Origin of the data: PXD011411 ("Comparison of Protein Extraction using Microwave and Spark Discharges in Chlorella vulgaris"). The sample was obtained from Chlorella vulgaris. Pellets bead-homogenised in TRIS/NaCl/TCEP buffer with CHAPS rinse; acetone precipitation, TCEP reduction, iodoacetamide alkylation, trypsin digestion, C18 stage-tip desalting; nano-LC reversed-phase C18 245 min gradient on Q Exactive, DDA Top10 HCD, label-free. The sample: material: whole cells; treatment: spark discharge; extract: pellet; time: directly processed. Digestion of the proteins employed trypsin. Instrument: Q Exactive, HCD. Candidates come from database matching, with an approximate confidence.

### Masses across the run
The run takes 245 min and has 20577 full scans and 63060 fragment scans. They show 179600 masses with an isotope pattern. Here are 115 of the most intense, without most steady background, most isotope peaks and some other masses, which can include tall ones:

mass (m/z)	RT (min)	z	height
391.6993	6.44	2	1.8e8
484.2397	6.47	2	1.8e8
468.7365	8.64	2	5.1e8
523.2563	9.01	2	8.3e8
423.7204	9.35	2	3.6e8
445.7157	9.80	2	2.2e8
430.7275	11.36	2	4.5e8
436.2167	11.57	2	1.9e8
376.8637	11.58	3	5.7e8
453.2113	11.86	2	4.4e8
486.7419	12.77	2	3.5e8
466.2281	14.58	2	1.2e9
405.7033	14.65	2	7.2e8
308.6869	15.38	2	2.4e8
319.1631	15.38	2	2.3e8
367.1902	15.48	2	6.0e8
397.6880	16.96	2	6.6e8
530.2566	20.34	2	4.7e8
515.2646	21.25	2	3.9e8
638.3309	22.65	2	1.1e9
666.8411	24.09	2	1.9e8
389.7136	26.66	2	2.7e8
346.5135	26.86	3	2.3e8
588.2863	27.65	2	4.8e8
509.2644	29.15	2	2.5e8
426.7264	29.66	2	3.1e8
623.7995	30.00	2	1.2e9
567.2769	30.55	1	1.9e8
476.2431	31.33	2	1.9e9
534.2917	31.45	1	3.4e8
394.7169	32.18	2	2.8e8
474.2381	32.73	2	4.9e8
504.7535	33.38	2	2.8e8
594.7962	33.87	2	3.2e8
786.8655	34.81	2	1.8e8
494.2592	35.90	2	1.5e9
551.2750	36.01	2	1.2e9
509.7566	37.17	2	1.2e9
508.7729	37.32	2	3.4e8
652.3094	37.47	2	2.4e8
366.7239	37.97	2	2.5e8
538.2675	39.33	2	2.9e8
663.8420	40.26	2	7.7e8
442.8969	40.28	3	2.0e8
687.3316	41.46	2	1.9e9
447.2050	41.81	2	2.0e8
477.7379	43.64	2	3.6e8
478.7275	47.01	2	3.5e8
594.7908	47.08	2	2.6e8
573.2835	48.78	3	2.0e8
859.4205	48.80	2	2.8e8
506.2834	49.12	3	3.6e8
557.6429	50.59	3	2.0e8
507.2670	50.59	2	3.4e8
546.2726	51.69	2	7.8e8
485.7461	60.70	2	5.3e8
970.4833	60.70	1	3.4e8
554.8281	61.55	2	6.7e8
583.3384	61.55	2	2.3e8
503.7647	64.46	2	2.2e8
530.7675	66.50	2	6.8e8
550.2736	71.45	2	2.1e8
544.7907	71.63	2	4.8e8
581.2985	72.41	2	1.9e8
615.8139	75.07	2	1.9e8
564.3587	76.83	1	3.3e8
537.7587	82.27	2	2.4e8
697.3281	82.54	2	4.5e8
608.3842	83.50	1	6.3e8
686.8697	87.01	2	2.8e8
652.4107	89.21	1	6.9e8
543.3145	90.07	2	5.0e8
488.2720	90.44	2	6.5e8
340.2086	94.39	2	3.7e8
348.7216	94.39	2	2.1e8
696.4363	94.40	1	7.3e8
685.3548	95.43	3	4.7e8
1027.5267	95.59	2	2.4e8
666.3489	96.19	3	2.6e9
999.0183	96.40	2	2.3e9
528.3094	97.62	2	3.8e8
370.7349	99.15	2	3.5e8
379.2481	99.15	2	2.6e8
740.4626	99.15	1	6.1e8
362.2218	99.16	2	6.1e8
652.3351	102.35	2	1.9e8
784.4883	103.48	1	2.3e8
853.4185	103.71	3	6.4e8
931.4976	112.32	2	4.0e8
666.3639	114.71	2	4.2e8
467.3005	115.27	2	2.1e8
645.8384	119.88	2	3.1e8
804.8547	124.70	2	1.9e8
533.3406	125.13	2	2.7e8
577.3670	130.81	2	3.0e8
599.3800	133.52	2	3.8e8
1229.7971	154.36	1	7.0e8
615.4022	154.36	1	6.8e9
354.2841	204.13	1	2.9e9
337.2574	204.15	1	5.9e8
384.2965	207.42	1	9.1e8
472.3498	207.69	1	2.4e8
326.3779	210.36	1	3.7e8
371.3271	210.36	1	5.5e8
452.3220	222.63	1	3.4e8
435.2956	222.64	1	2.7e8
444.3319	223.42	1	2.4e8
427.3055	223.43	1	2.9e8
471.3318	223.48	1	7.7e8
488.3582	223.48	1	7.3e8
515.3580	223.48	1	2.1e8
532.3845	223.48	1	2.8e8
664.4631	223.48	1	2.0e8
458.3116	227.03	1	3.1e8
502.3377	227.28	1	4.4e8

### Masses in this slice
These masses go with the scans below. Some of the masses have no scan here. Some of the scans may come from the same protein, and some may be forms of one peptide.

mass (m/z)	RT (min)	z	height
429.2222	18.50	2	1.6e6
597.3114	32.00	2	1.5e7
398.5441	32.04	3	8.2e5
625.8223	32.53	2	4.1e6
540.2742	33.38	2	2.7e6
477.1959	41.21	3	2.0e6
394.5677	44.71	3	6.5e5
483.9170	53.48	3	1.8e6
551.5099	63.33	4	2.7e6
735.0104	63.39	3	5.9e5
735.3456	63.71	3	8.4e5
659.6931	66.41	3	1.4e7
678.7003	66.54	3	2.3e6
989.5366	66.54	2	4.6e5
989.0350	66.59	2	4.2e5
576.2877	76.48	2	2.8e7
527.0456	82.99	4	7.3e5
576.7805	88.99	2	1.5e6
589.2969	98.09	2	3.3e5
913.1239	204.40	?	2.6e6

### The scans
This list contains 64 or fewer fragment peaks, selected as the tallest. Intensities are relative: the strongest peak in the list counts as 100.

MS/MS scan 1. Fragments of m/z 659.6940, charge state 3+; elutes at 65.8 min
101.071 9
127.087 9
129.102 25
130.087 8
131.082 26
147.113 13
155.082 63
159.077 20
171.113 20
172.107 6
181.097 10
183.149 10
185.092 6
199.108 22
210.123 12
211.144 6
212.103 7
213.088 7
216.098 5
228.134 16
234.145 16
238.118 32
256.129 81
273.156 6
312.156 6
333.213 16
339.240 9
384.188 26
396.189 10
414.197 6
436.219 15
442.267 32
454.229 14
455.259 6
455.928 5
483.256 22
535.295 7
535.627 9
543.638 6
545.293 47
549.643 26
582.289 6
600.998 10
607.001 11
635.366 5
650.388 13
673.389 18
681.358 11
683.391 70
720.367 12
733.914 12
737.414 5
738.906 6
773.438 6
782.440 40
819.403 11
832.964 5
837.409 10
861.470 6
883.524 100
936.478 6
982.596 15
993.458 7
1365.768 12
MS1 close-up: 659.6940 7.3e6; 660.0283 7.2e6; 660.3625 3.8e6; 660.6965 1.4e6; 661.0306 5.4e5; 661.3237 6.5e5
Candidate sequences:
#1 SAPGTPTPSAQVPIKPDVSK (confidence 0.99)
Interpreted peaks: 147.113 y1, 234.145 y2, 333.213 y3, 545.293 y5, 673.389 y6, 883.524 y8, 442.267 y8 2+, 982.596 y9, 1365.768 y13, 683.391 y13 2+, 733.914 y14 2+, 782.440 y15 2+, 832.964 y16 2+, 861.470 y17 2+, 607.001 y18 3+, 159.077 b2, 256.129 b3, 414.197 b5, 129.102 y1-H2O, 130.087 y1-NH3, 773.438 y15-H2O 2+, 238.118 b3-H2O, 396.189 b5-H2O, 131.082 a2, 228.134 a3, 127.087 internal PG-CO, 155.082 internal PG, 171.113 internal TP-CO, 181.097 internal TP-H2O, 183.149 internal PI-CO, 185.092 internal PS, 199.108 internal TP, 211.144 internal PI, 213.088 internal PD, 312.156 internal PDV, 339.240 internal PIK, 384.188 internal PSAQ, 454.229 internal PGTPT, 483.256 internal PSAQV, 582.289 internal PTPSAQ, 650.388 internal PIKPDV, 101.071 Q immonium

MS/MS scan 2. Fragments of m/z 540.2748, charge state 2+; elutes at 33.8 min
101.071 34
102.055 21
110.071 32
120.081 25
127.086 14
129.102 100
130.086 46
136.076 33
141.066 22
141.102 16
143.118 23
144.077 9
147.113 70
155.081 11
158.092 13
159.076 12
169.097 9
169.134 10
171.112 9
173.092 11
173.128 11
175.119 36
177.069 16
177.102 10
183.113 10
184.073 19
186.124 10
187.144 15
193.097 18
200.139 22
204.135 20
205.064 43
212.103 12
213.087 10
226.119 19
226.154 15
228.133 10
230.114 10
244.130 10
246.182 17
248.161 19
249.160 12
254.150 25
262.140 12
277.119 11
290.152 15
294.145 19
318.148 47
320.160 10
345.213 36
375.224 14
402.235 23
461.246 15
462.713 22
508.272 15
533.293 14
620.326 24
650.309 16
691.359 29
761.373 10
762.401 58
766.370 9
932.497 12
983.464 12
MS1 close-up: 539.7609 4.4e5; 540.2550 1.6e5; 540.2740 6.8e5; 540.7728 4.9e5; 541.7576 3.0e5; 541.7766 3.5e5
Candidate sequences:
#1 M(ox)GLAASGTLDK (confidence 0.99)
Interpreted peaks: 147.113 y1, 262.140 y2, 375.224 y3, 533.293 y5, 620.326 y6, 691.359 y7, 762.401 y8, 932.497 y10, 205.064 b2, 318.148 b3, 129.102 y1-H2O, 130.086 y1-NH3, 244.130 y2-H2O, 141.066 b2-CH4SO, 254.150 b3-CH4SO, 177.069 a2, 290.152 a3, 508.272 precursor-CH4SO 2+, 212.103 internal AAS-H2O, 230.114 internal AAS

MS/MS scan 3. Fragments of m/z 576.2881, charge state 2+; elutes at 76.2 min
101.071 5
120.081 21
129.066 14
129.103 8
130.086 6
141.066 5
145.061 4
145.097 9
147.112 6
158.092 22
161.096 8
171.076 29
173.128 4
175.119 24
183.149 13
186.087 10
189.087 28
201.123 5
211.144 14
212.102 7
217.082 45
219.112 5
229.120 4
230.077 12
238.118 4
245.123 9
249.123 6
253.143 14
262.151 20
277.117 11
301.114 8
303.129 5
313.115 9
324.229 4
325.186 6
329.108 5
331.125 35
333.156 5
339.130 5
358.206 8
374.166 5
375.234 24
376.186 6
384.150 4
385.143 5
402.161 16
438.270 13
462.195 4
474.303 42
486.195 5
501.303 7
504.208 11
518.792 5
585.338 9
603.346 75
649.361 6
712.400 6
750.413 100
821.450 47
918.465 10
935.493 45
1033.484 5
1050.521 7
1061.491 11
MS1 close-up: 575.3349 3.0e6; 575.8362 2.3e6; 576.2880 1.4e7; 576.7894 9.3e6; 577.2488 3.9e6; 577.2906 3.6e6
Candidate sequences:
#1 TDNAFEVLSR (confidence 0.99)
Interpreted peaks: 175.119 y1, 262.151 y2, 375.234 y3, 474.303 y4, 603.346 y5, 750.413 y6, 821.450 y7, 935.493 y8, 1050.521 y9, 217.082 b2, 331.125 b3, 402.161 b4, 158.092 y1-NH3, 245.123 y2-NH3, 358.206 y3-NH3, 585.338 y5-H2O, 918.465 y8-NH3, 1033.484 y9-NH3, 313.115 b3-H2O, 384.150 b4-H2O, 189.087 a2, 303.129 a3, 374.166 a4, 173.128 internal LS-CO, 186.087 internal NA, 201.123 internal LS, 219.112 internal AF, 229.120 internal EV, 230.077 internal DN, 249.123 internal FE-CO, 277.117 internal FE, 301.114 internal DNA, 333.156 internal NAF, 376.186 internal FEV, 462.195 internal NAFE, 120.081 F immonium

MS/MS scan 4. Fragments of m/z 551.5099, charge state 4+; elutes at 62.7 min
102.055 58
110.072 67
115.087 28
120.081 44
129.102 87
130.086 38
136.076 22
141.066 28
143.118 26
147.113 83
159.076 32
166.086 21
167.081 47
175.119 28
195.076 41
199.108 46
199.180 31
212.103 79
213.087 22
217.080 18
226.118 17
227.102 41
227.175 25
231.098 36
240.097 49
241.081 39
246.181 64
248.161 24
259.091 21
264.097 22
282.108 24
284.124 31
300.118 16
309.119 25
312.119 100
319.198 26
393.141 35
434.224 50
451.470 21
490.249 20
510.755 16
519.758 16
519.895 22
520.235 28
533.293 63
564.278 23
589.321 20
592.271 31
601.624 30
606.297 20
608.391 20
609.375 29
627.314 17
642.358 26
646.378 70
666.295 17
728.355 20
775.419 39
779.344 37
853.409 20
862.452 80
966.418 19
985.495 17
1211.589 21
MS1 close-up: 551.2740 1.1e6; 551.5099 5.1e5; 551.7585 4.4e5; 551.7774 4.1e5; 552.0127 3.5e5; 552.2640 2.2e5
Candidate sequences:
#1 EEAAPEVEHPESAVTHEDVK (confidence 0.99)
Interpreted peaks: 147.113 y1, 246.181 y2, 490.249 y4, 627.314 y5, 728.355 y6, 985.495 y9, 1211.589 y11, 606.297 y11 2+, 853.409 y15 2+, 601.624 y16 3+, 259.091 b2, 129.102 y1-H2O, 130.086 y1-NH3, 241.081 b2-H2O, 312.119 b3-H2O, 102.055 a1, 231.098 a2, 592.271 internal PEVEH, 110.072 H immonium

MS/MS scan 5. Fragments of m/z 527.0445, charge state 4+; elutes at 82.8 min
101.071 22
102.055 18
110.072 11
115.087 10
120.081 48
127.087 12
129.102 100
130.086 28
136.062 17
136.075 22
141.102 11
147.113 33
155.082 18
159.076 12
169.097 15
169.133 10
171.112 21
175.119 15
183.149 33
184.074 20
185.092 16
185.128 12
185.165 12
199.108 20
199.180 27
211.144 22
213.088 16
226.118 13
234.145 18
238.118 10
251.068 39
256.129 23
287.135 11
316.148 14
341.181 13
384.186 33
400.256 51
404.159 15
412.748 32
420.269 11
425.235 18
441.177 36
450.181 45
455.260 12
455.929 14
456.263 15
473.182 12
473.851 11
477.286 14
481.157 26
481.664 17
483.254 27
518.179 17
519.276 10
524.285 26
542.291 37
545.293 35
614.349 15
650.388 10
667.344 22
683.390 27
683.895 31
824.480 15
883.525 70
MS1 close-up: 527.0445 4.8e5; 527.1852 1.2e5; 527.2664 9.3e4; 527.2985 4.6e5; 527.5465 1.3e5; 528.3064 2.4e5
Relative to scan 1, the neutral mass is about 128.09 Da heavier. Recurring here: scan 1's y1, y2, y5, y8 and y13 2+. Shifted by that mass: scan 1's b5 to 542.291 (b6 here).
Candidate sequences:
#1 KSAPGTPTPSAQVPIKPDVSK (confidence 0.90)
Interpreted peaks: 147.113 y1, 234.145 y2, 545.293 y5, 883.525 y8, 683.390 y13 2+, 455.929 y13 3+, 542.291 b6, 129.102 y1-H2O, 130.086 y1-NH3, 199.108 b2-NH3, 524.285 b6-H2O, 226.118 internal APG, 238.118 internal SAP-H2O, 256.129 internal SAP, 287.135 internal SAQ, 341.181 internal KPD, 384.186 internal PSAQ, 483.254 internal PSAQV, 650.388 internal PIKPDV, 101.071 Q immonium, 456.263 y13 3+ M+1, 683.895 y13 2+ M+1

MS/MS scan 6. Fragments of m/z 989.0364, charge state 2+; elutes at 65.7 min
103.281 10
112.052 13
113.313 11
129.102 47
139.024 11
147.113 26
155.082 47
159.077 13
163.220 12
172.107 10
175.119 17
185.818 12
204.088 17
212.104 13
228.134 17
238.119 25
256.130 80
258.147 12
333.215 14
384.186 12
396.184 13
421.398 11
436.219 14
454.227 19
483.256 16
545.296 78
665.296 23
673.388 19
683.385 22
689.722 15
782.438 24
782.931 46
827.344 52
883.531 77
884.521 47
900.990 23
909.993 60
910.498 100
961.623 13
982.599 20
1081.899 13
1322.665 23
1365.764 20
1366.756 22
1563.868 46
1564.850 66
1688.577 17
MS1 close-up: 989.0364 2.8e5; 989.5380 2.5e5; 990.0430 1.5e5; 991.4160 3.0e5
Same neutral mass as scan 1, at another charge and at about the same time. Recurring here: that scan's y3, y5, y6, y8, y9, y13, y13 2+ and y15 2+.
Candidate sequences:
#1 SAPGTPTPSAQVPIKPDVSK (confidence 0.99)
Interpreted peaks: 147.113 y1, 333.215 y3, 545.296 y5, 673.388 y6, 883.531 y8, 982.599 y9, 1365.764 y13, 683.385 y13 2+, 1563.868 y15, 782.438 y15 2+, 909.993 y18 2+, 159.077 b2, 256.130 b3, 129.102 y1-H2O, 900.990 y18-H2O 2+, 238.119 b3-H2O, 396.184 b5-H2O, 228.134 a3, 155.082 internal PG, 384.186 internal PSAQ, 454.227 internal PGTPT, 483.256 internal PSAQV, 910.498 y18 2+ M+1, 1366.756 y13 M+1

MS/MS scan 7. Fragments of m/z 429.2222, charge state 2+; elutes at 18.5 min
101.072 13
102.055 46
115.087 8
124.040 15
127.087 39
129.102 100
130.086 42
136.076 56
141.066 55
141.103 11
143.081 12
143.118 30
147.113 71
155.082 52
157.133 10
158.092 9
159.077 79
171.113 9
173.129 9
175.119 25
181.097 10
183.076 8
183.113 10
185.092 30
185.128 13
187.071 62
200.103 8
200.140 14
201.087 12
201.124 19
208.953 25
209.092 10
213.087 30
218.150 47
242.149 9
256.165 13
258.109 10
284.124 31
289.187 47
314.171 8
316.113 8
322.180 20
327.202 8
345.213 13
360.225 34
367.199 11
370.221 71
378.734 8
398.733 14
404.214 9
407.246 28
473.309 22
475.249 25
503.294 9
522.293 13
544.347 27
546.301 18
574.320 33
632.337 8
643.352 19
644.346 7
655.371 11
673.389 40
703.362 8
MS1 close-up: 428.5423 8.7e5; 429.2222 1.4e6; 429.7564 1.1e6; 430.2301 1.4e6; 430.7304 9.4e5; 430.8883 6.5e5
Candidate sequences:
#1 (+26)-AGEVADAAK (confidence 0.90)
Interpreted peaks: 147.113 y1, 218.150 y2, 289.187 y3, 404.214 y4, 475.249 y5, 574.320 y6, 703.362 y7, 155.082 b2, 284.124 b3, 129.102 y1-H2O, 130.086 y1-NH3, 200.140 y2-H2O, 201.124 y2-NH3, 127.087 a2, 258.109 internal ADA, 102.055 E immonium

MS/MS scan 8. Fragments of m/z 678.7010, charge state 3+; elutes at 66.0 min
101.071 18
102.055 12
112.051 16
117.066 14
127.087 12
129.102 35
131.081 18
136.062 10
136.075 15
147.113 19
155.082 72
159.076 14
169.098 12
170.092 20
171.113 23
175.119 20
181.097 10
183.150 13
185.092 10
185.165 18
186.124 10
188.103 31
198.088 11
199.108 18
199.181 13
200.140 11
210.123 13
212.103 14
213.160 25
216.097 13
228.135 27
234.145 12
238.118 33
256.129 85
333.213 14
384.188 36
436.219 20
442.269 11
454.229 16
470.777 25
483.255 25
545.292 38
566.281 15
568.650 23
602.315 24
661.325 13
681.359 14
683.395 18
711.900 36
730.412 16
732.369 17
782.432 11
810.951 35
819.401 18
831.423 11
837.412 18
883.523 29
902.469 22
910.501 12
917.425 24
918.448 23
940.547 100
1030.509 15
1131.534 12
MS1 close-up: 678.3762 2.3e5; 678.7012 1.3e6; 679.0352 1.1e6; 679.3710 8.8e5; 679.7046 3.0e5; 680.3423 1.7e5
Candidate sequences:
#1 SAPGTPTPSAQVPIK(cam)PDVSK (confidence 0.50)
#2 SAPGTPTPSAQVPIKPD(cam)VSK (confidence 0.25)
Interpreted peaks for the leading candidate: 147.113 y1, 234.145 y2, 333.213 y3, 545.292 y5, 730.412 y6, 940.547 y8, 470.777 y8 2+, 711.900 y13 2+, 810.951 y15 2+, 159.076 b2, 256.129 b3, 129.102 y1-H2O, 238.118 b3-H2O, 131.081 a2, 228.135 a3, 384.188 internal PSAQ, 454.229 internal PGTPT, 483.255 internal PSAQV, 101.071 Q immonium

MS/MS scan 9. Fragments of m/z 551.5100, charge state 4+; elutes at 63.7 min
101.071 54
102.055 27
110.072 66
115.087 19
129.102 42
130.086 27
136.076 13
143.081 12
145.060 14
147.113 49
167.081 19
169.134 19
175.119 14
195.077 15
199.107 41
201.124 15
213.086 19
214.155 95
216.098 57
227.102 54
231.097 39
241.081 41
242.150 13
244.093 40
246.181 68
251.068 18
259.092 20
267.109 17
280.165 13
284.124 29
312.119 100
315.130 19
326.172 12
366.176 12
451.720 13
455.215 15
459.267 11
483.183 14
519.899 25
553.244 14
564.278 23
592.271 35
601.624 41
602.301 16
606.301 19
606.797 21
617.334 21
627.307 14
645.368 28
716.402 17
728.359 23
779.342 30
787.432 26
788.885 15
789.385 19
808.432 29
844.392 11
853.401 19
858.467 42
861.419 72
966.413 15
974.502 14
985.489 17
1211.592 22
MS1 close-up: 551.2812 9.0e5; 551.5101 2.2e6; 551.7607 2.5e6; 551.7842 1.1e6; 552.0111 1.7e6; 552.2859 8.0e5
The same precursor as scan 4. The peaks in common include that scan's y2, y5, y6, y9, y11, y11 2+, y15 2+ and y16 3+.
Candidate sequences:
#1 EEAAPEVEHPESAVTHEDVK (confidence 0.99)
Interpreted peaks: 147.113 y1, 246.181 y2, 627.307 y5, 728.359 y6, 985.489 y9, 1211.592 y11, 606.301 y11 2+, 788.885 y14 2+, 853.401 y15 2+, 601.624 y16 3+, 259.092 b2, 129.102 y1-H2O, 130.086 y1-NH3, 844.392 y15-H2O 2+, 241.081 b2-H2O, 312.119 b3-H2O, 102.055 a1, 231.097 a2, 326.172 internal PEV, 366.176 internal VEH, 455.215 internal PEVE, 483.183 internal THED, 592.271 internal PEVEH, 110.072 H immonium, 606.797 y11 2+ M+1, 789.385 y14 2+ M+1

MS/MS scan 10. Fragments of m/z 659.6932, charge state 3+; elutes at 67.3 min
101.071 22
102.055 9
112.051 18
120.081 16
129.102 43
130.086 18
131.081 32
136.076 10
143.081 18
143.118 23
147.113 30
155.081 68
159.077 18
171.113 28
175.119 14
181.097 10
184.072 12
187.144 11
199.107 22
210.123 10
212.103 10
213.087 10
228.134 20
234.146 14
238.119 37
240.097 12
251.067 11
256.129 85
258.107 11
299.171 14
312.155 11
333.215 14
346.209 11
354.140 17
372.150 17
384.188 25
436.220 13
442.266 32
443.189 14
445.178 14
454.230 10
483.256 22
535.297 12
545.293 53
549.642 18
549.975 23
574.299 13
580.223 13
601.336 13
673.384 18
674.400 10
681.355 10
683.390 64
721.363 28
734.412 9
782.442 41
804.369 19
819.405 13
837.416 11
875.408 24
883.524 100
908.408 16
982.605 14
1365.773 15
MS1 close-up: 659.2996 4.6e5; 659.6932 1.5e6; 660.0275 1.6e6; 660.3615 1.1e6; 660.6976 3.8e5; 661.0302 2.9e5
The same neutral mass as scan 6, at another charge, but 2 min later. Recurring here: that scan's y1, y3, y5, y6, y8, y13, y13 2+ and y15 2+.
Candidate sequences:
#1 SAPGTPTPSAQVPIKPDVSK (confidence 0.99)
Interpreted peaks: 147.113 y1, 234.146 y2, 333.215 y3, 545.293 y5, 673.384 y6, 883.524 y8, 442.266 y8 2+, 1365.773 y13, 683.390 y13 2+, 782.442 y15 2+, 159.077 b2, 256.129 b3, 129.102 y1-H2O, 130.086 y1-NH3, 238.119 b3-H2O, 131.081 a2, 228.134 a3, 155.081 internal PG, 171.113 internal TP-CO, 181.097 internal TP-H2O, 199.107 internal TP, 213.087 internal PD, 299.171 internal AQV, 312.155 internal PDV, 384.188 internal PSAQ, 454.230 internal PGTPT, 483.256 internal PSAQV, 101.071 Q immonium

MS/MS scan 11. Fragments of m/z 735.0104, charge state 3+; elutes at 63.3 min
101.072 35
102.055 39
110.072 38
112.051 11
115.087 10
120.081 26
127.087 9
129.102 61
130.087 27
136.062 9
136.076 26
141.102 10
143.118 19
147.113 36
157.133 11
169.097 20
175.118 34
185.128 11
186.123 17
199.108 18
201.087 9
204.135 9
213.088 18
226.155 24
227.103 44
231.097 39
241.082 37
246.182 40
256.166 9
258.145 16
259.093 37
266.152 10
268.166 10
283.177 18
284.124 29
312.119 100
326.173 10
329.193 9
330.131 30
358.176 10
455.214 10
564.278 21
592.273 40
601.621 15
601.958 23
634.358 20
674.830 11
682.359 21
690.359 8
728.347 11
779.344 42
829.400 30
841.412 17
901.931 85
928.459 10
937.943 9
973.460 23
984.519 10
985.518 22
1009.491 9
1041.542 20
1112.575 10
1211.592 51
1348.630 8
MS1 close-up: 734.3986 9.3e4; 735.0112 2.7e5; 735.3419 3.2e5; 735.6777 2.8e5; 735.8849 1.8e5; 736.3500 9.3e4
The same neutral mass as scan 4, in a different charge state. Shared peaks include that scan's b2, y1, y2 and y11.
Candidate sequences:
#1 EEAAPEVEHPESAVTHEDVK (confidence 0.90)
Interpreted peaks: 147.113 y1, 246.182 y2, 1211.592 y11, 674.830 y12 2+, 901.931 y16 2+, 259.093 b2, 330.131 b3, 129.102 y1-H2O, 130.087 y1-NH3, 241.082 b2-H2O, 312.119 b3-H2O, 102.055 a1, 231.097 a2, 258.145 internal SAV, 326.173 internal PEV, 455.214 internal PEVE, 592.273 internal PEVEH, 110.072 H immonium

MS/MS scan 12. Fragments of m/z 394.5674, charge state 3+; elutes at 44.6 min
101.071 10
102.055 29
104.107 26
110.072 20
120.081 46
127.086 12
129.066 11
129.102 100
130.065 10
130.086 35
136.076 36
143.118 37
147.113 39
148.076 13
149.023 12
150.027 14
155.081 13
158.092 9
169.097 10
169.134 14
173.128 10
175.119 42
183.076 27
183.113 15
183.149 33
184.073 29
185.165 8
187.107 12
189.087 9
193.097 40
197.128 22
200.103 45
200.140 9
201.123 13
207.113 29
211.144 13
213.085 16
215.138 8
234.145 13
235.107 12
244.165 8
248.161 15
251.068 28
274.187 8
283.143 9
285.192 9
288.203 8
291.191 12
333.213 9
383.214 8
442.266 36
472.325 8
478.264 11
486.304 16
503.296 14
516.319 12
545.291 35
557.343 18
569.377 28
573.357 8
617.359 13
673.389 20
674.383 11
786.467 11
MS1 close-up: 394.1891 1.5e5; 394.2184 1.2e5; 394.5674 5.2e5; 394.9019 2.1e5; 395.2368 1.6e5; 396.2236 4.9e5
Compared with scan 10, the neutral mass is about 795.38 Da lighter. Shared peaks include scan 10's y1, y2, y3, y5, y6 and y8 2+.
Candidate sequences:
#1 AQVPIKPDVSK (confidence 0.99)
Interpreted peaks: 147.113 y1, 234.145 y2, 333.213 y3, 545.291 y5, 673.389 y6, 786.467 y7, 442.266 y8 2+, 200.103 b2, 129.102 y1-H2O, 130.086 y1-NH3, 183.076 b2-NH3, 101.071 Q immonium

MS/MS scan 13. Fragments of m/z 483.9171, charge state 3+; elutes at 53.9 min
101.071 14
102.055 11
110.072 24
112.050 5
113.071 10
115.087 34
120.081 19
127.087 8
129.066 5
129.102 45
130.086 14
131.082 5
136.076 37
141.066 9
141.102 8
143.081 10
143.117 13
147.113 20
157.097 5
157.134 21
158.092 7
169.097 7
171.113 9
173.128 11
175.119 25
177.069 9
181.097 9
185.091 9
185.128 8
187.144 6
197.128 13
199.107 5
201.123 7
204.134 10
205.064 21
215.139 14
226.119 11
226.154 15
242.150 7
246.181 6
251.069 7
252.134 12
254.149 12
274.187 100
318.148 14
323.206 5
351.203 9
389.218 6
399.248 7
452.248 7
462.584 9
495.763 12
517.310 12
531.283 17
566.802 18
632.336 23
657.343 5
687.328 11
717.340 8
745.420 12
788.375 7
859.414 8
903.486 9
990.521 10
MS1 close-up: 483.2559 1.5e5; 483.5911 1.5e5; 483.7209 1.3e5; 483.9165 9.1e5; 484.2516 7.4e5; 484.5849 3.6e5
Relative to scan 2, this peptide measures about 370.19 Da heavier. The peaks in common include scan 2's b2 and b3. Moved by the same mass: scan 2's y1 to 517.310 (y4 here), y2 to 632.336 (y5 here), y3 to 745.420 (y6 here), y5 to 903.486 (y8 here), y6 to 990.521 (y9 here).
Candidate sequences:
#1 M(ox)GLAASGTLDKDVR (confidence 0.99)
Interpreted peaks: 175.119 y1, 274.187 y2, 389.218 y3, 517.310 y4, 632.336 y5, 745.420 y6, 903.486 y8, 452.248 y8 2+, 990.521 y9, 495.763 y9 2+, 531.283 y10 2+, 566.802 y11 2+, 205.064 b2, 318.148 b3, 158.092 y1-NH3, 141.066 b2-CH4SO, 254.149 b3-CH4SO, 177.069 a2, 462.584 precursor-CH4SO 3+, 242.150 internal GLA

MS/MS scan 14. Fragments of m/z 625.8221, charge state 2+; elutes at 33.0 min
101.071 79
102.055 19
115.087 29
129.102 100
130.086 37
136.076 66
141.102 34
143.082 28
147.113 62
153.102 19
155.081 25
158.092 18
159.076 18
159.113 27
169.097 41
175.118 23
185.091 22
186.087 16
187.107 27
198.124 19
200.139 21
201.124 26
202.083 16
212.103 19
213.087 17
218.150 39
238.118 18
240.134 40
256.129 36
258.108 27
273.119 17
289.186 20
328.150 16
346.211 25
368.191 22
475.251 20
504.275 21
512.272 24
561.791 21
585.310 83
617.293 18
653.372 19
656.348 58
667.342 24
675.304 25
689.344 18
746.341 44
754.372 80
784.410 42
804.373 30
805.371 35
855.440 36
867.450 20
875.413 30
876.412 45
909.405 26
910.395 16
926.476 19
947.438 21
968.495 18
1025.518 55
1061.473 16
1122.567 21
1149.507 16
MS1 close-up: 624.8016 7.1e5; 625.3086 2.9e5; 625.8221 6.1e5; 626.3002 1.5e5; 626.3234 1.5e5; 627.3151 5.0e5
Candidate sequences:
#1 (cam)-APGTISYSQAAK (confidence 0.90)
Interpreted peaks: 147.113 y1, 218.150 y2, 289.186 y3, 504.275 y5, 667.342 y6, 754.372 y7, 867.450 y8, 968.495 y9, 1025.518 y10, 1122.567 y11, 561.791 y11 2+, 129.102 y1-H2O, 130.086 y1-NH3, 200.139 y2-H2O, 201.124 y2-NH3, 101.071 a1, 198.124 a2, 238.118 internal PGT-H2O, 256.129 internal PGT, 136.076 Y immonium

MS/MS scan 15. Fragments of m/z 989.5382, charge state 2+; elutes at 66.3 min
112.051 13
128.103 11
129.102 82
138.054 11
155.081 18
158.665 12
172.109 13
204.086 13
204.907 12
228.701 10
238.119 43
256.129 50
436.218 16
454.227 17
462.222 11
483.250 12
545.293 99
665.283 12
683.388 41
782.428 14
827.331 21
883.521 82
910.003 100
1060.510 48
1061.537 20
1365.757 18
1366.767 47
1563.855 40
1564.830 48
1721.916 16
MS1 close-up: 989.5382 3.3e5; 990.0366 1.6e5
Candidate sequences:
#1 SAPGTPTPSAQVPIKPDVSK via the M+1 peak (confidence 0.90)
Interpreted peaks: 545.293 y5, 883.521 y8, 1365.757 y13, 683.388 y13 2+, 1563.855 y15, 782.428 y15 2+, 1721.916 y17, 910.003 y18 2+, 256.129 b3, 129.102 y1-H2O, 238.119 b3-H2O, 155.081 internal PG, 454.227 internal PGTPT, 483.250 internal PSAQV, 1366.767 y13 M+1

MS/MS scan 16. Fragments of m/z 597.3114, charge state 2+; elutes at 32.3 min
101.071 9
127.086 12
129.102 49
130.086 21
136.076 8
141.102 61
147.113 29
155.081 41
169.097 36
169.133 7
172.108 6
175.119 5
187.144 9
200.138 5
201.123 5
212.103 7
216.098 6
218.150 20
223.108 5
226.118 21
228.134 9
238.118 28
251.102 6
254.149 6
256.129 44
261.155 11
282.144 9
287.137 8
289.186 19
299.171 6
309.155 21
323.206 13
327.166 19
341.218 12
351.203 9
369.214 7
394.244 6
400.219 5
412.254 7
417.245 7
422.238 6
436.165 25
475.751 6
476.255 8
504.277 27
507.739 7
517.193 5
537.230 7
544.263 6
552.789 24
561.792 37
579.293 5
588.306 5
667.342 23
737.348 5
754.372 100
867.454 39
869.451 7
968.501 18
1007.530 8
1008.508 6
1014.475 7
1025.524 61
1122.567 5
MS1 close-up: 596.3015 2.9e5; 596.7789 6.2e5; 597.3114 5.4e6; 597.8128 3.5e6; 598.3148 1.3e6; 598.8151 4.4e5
Compared with scan 14, the neutral mass is about 57.02 Da lighter. The peaks in common include scan 14's y5, y6, y7, y8, y9, y10, y11 and y11 2+.
Candidate sequences:
#1 APGTISYSQAAK (confidence 0.99)
Interpreted peaks: 147.113 y1, 218.150 y2, 289.186 y3, 417.245 y4, 504.277 y5, 667.342 y6, 754.372 y7, 867.454 y8, 968.501 y9, 1025.524 y10, 1122.567 y11, 561.792 y11 2+, 169.097 b2, 226.118 b3, 327.166 b4, 129.102 y1-H2O, 130.086 y1-NH3, 200.138 y2-H2O, 201.123 y2-NH3, 400.219 y4-NH3, 737.348 y7-NH3, 475.751 y9-H2O 2+, 552.789 y11-H2O 2+, 309.155 b4-H2O, 422.238 b5-H2O, 141.102 a2, 299.171 a4, 588.306 precursor-H2O 2+, 127.086 internal PG-CO, 155.081 internal PG, 216.098 internal SQ, 223.108 internal SY-CO, 238.118 internal PGT-H2O, 251.102 internal SY, 256.129 internal PGT, 287.137 internal SQA, 369.214 internal PGTI, 101.071 Q immonium, 136.076 Y immonium, 476.255 y9-H2O 2+ M+1

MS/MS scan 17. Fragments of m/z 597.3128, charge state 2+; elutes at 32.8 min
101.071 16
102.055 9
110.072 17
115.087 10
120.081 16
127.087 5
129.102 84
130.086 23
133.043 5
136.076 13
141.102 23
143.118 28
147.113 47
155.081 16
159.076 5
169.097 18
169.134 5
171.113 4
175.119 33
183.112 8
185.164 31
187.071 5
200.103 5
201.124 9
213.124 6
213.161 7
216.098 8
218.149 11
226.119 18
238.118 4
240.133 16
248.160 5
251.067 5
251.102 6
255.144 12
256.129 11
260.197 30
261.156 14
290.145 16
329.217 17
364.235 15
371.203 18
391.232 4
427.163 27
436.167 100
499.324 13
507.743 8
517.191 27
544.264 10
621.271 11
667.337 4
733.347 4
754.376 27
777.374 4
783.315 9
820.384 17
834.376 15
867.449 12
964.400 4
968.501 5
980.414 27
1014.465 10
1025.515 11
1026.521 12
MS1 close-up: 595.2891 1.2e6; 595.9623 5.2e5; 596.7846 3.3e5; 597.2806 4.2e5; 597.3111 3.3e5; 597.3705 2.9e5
The same precursor as scan 16. The peaks in common include scan 16's b3, y1, y2, y6, y7, y8, y9 and y10.
Candidate sequences:
#1 APGTISYSQAAK (confidence 0.99)
Interpreted peaks: 147.113 y1, 218.149 y2, 667.337 y6, 754.376 y7, 867.449 y8, 968.501 y9, 1025.515 y10, 169.097 b2, 226.119 b3, 777.374 b8, 129.102 y1-H2O, 130.086 y1-NH3, 201.124 y2-NH3, 141.102 a2, 238.118 internal PGT-H2O, 256.129 internal PGT, 101.071 Q immonium, 136.076 Y immonium, 1026.521 y10 M+1

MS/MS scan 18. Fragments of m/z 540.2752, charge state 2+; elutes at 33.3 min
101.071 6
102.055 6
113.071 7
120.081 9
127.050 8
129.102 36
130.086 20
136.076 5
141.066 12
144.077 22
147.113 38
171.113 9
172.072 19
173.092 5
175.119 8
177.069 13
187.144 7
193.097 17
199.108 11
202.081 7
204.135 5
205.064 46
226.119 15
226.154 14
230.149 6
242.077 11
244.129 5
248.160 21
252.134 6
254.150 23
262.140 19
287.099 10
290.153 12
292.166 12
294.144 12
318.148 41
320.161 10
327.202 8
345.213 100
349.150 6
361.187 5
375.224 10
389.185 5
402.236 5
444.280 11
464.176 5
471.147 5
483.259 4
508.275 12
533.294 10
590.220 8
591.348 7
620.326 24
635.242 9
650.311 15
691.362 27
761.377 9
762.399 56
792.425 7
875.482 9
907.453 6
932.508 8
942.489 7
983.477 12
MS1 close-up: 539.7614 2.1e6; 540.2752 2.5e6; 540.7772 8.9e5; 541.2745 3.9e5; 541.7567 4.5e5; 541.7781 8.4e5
The same precursor as scan 2. Shared peaks include scan 2's y1, y2, y3, y5, y6, y7, y8 and y10.
Candidate sequences:
#1 M(ox)GLAASGTLDK (confidence 0.99)
Interpreted peaks: 147.113 y1, 262.140 y2, 375.224 y3, 533.294 y5, 620.326 y6, 691.362 y7, 762.399 y8, 875.482 y9, 932.508 y10, 205.064 b2, 318.148 b3, 389.185 b4, 129.102 y1-H2O, 130.086 y1-NH3, 244.129 y2-H2O, 141.066 b2-CH4SO, 254.150 b3-CH4SO, 483.259 b6-CH4SO, 177.069 a2, 290.153 a3, 508.275 precursor-CH4SO 2+

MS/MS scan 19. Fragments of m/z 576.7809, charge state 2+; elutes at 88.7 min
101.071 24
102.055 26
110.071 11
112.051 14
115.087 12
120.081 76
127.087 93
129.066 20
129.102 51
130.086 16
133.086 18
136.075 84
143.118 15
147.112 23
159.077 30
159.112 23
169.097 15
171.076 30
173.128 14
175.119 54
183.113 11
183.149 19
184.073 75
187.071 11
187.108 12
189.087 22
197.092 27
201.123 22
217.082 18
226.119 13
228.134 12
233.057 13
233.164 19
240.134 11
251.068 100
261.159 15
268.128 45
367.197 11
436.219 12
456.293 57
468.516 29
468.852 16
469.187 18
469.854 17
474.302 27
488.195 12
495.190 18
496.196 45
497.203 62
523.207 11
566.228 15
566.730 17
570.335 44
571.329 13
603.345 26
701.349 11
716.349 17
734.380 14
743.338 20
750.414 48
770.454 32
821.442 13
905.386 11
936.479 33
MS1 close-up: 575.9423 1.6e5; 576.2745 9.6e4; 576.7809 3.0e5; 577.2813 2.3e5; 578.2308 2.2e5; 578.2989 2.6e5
Against scan 3, the neutral mass is about 0.99 Da heavier. The peaks in common include scan 3's b2, y1, y4, y5, y6 and y7. Shifted by that mass: that scan's y8 to 936.479.
Candidate sequences:
#1 TDN(deam)AFEVLSR (confidence 0.99)
Interpreted peaks: 175.119 y1, 474.302 y4, 603.345 y5, 750.414 y6, 821.442 y7, 936.479 y8, 217.082 b2, 456.293 y4-H2O, 367.197 y6-NH3 2+, 189.087 a2, 102.055 E immonium, 120.081 F immonium

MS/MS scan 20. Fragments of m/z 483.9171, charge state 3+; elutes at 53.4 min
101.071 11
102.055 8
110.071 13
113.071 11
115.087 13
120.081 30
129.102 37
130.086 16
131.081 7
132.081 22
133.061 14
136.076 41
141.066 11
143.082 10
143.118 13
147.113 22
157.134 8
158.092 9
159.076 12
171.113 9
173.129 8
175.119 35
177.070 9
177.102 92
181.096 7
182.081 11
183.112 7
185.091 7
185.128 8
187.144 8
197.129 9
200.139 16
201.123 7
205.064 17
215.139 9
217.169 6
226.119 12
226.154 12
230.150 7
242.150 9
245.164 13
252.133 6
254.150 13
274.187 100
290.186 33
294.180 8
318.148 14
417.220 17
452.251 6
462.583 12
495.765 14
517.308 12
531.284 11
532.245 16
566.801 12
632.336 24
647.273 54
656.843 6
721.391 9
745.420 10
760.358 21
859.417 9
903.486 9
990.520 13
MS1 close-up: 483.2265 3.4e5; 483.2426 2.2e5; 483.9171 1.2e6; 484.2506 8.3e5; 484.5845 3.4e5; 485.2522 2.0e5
Same precursor as scan 13. Recurring here: that scan's y5, y6, y8, y8 2+, y9, y9 2+, y10 2+ and y11 2+.
Candidate sequences:
#1 M(ox)GLAASGTLDKDVR (confidence 0.99)
Interpreted peaks: 175.119 y1, 274.187 y2, 517.308 y4, 632.336 y5, 745.420 y6, 903.486 y8, 452.251 y8 2+, 990.520 y9, 495.765 y9 2+, 531.284 y10 2+, 566.801 y11 2+, 205.064 b2, 318.148 b3, 158.092 y1-NH3, 141.066 b2-CH4SO, 254.150 b3-CH4SO, 177.070 a2, 462.583 precursor-CH4SO 3+, 242.150 internal GLA

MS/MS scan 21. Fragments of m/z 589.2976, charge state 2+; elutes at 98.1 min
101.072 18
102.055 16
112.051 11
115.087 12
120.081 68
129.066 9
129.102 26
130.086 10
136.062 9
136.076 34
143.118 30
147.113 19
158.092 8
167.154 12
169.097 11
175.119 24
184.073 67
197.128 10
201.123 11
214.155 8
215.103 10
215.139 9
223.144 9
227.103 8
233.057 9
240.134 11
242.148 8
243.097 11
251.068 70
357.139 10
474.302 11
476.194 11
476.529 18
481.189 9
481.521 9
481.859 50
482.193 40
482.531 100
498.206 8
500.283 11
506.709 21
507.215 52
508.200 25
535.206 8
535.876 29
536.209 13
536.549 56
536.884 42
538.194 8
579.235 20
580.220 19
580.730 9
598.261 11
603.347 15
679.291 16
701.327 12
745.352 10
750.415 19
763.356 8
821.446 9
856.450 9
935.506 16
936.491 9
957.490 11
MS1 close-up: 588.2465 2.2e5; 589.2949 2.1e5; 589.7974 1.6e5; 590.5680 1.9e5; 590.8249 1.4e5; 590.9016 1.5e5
Compared with scan 3, this peptide measures about 26.02 Da heavier. Recurring here: scan 3's y1, y4, y5, y6, y7 and y8. Moved by the same mass: scan 3's b2 to 243.097, b3 to 357.139.
Candidate sequences:
#1 (+26)-TDNAFEVLSR (confidence 0.60)
Interpreted peaks: 175.119 y1, 474.302 y4, 603.347 y5, 750.415 y6, 821.446 y7, 935.506 y8, 243.097 b2, 357.139 b3, 158.092 y1-NH3, 215.103 a2, 102.055 E immonium, 120.081 F immonium

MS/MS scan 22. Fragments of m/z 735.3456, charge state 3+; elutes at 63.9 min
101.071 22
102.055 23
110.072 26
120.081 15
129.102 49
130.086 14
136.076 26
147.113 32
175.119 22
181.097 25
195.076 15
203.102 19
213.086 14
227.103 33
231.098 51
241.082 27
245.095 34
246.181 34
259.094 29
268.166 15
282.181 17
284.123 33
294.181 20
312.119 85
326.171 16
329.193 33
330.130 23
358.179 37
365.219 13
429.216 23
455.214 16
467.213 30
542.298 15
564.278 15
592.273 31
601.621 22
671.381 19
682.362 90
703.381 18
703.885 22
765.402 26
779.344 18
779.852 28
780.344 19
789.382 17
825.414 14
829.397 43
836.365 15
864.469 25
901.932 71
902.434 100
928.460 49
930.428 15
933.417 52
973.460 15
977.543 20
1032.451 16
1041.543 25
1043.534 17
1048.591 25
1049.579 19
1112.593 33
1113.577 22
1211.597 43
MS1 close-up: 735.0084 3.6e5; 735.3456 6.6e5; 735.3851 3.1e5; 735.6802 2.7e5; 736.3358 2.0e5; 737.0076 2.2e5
Candidate sequences:
#1 EEAAPEVEHPESAVTHEDVK via the M+1 peak (confidence 0.90)
Interpreted peaks: 147.113 y1, 246.181 y2, 1211.597 y11, 901.932 y16 2+, 259.094 b2, 330.130 b3, 129.102 y1-H2O, 130.086 y1-NH3, 241.082 b2-H2O, 312.119 b3-H2O, 779.852 b15-H2O 2+, 102.055 a1, 231.098 a2, 326.171 internal PEV, 455.214 internal PEVE, 592.273 internal PEVEH, 110.072 H immonium, 902.434 y16 2+ M+1

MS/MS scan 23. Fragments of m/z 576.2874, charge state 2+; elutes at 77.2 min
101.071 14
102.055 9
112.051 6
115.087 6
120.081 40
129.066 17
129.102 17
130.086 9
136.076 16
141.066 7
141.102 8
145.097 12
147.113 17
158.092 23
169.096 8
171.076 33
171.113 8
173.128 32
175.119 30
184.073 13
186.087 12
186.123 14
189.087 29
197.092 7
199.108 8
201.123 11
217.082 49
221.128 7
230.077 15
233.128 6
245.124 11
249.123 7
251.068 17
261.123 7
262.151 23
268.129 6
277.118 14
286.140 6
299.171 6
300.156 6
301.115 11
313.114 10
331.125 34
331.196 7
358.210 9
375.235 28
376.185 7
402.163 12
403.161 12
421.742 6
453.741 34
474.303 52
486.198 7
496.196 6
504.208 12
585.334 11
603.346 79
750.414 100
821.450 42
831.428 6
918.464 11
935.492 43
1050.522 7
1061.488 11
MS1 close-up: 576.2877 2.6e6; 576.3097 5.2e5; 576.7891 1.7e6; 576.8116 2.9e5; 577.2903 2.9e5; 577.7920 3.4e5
The same precursor as scan 3. The peaks in common include that scan's y2, y3, y4, y5, y6, y7, y8 and y9.
Candidate sequences:
#1 TDNAFEVLSR (confidence 0.99)
Interpreted peaks: 175.119 y1, 262.151 y2, 375.235 y3, 474.303 y4, 603.346 y5, 750.414 y6, 821.450 y7, 935.492 y8, 1050.522 y9, 217.082 b2, 331.125 b3, 402.163 b4, 158.092 y1-NH3, 245.124 y2-NH3, 358.210 y3-NH3, 585.334 y5-H2O, 918.464 y8-NH3, 313.114 b3-H2O, 189.087 a2, 173.128 internal LS-CO, 186.087 internal NA, 201.123 internal LS, 230.077 internal DN, 249.123 internal FE-CO, 277.118 internal FE, 301.115 internal DNA, 376.185 internal FEV, 102.055 E immonium, 120.081 F immonium

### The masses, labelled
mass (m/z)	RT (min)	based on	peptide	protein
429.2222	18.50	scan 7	(+26)-AGEVADAAK	Uncharacterized protein (A0A9D4YSZ8)
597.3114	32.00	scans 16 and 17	APGTISYSQAAK	Uncharacterized protein (A0A9D4YSZ8)
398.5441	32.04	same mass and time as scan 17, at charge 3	APGTISYSQAAK	Uncharacterized protein (A0A9D4YSZ8)
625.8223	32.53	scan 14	(cam)-APGTISYSQAAK	Uncharacterized protein (A0A9D4YSZ8)
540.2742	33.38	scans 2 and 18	M(ox)GLAASGTLDK	Uncharacterized protein (A0A9D4YSZ8)
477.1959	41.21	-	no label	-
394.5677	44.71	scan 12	AQVPIKPDVSK	Uncharacterized protein (A0A9D4YSZ8)
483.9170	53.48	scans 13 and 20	M(ox)GLAASGTLDKDVR	Uncharacterized protein (A0A9D4YSZ8)
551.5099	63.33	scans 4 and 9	EEAAPEVEHPESAVTHEDVK	Uncharacterized protein (A0A9D4YSZ8)
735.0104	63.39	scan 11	EEAAPEVEHPESAVTHEDVK	Uncharacterized protein (A0A9D4YSZ8)
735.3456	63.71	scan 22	EEAAPEVEHPESAVTHEDVK via the M+1 peak	Uncharacterized protein (A0A9D4YSZ8)
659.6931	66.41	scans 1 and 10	SAPGTPTPSAQVPIKPDVSK	Uncharacterized protein (A0A9D4YSZ8)
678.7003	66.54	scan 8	SAPGTPTPSAQVPIK(cam)PDVSK (only a guess)	Uncharacterized protein (A0A9D4YSZ8), if the peptide is right
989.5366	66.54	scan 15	SAPGTPTPSAQVPIKPDVSK via the M+1 peak	Uncharacterized protein (A0A9D4YSZ8)
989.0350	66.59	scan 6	SAPGTPTPSAQVPIKPDVSK	Uncharacterized protein (A0A9D4YSZ8)
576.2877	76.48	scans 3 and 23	TDNAFEVLSR	Uncharacterized protein (A0A9D4YSZ8)
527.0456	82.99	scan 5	KSAPGTPTPSAQVPIKPDVSK	Uncharacterized protein (A0A9D4YSZ8)
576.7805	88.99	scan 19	TDN(deam)AFEVLSR	Uncharacterized protein (A0A9D4YSZ8)
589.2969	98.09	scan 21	(+26)-TDNAFEVLSR (uncertain)	Uncharacterized protein (A0A9D4YSZ8), if the peptide is right
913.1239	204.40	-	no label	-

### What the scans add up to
- Scans 1, 2, 3, 4, 5, 6, 7, 9, 10, 11, 12, 13, 14, 15, 16, 17, 18, 19, 20, 22 and 23: 9 peptides of Uncharacterized protein (D9Q98_008180, A0A9D4YSZ8). These scans cover residues 6-49, 59-91 and 192-200 of its 764 residues. Scans 8 and 21 may belong here too.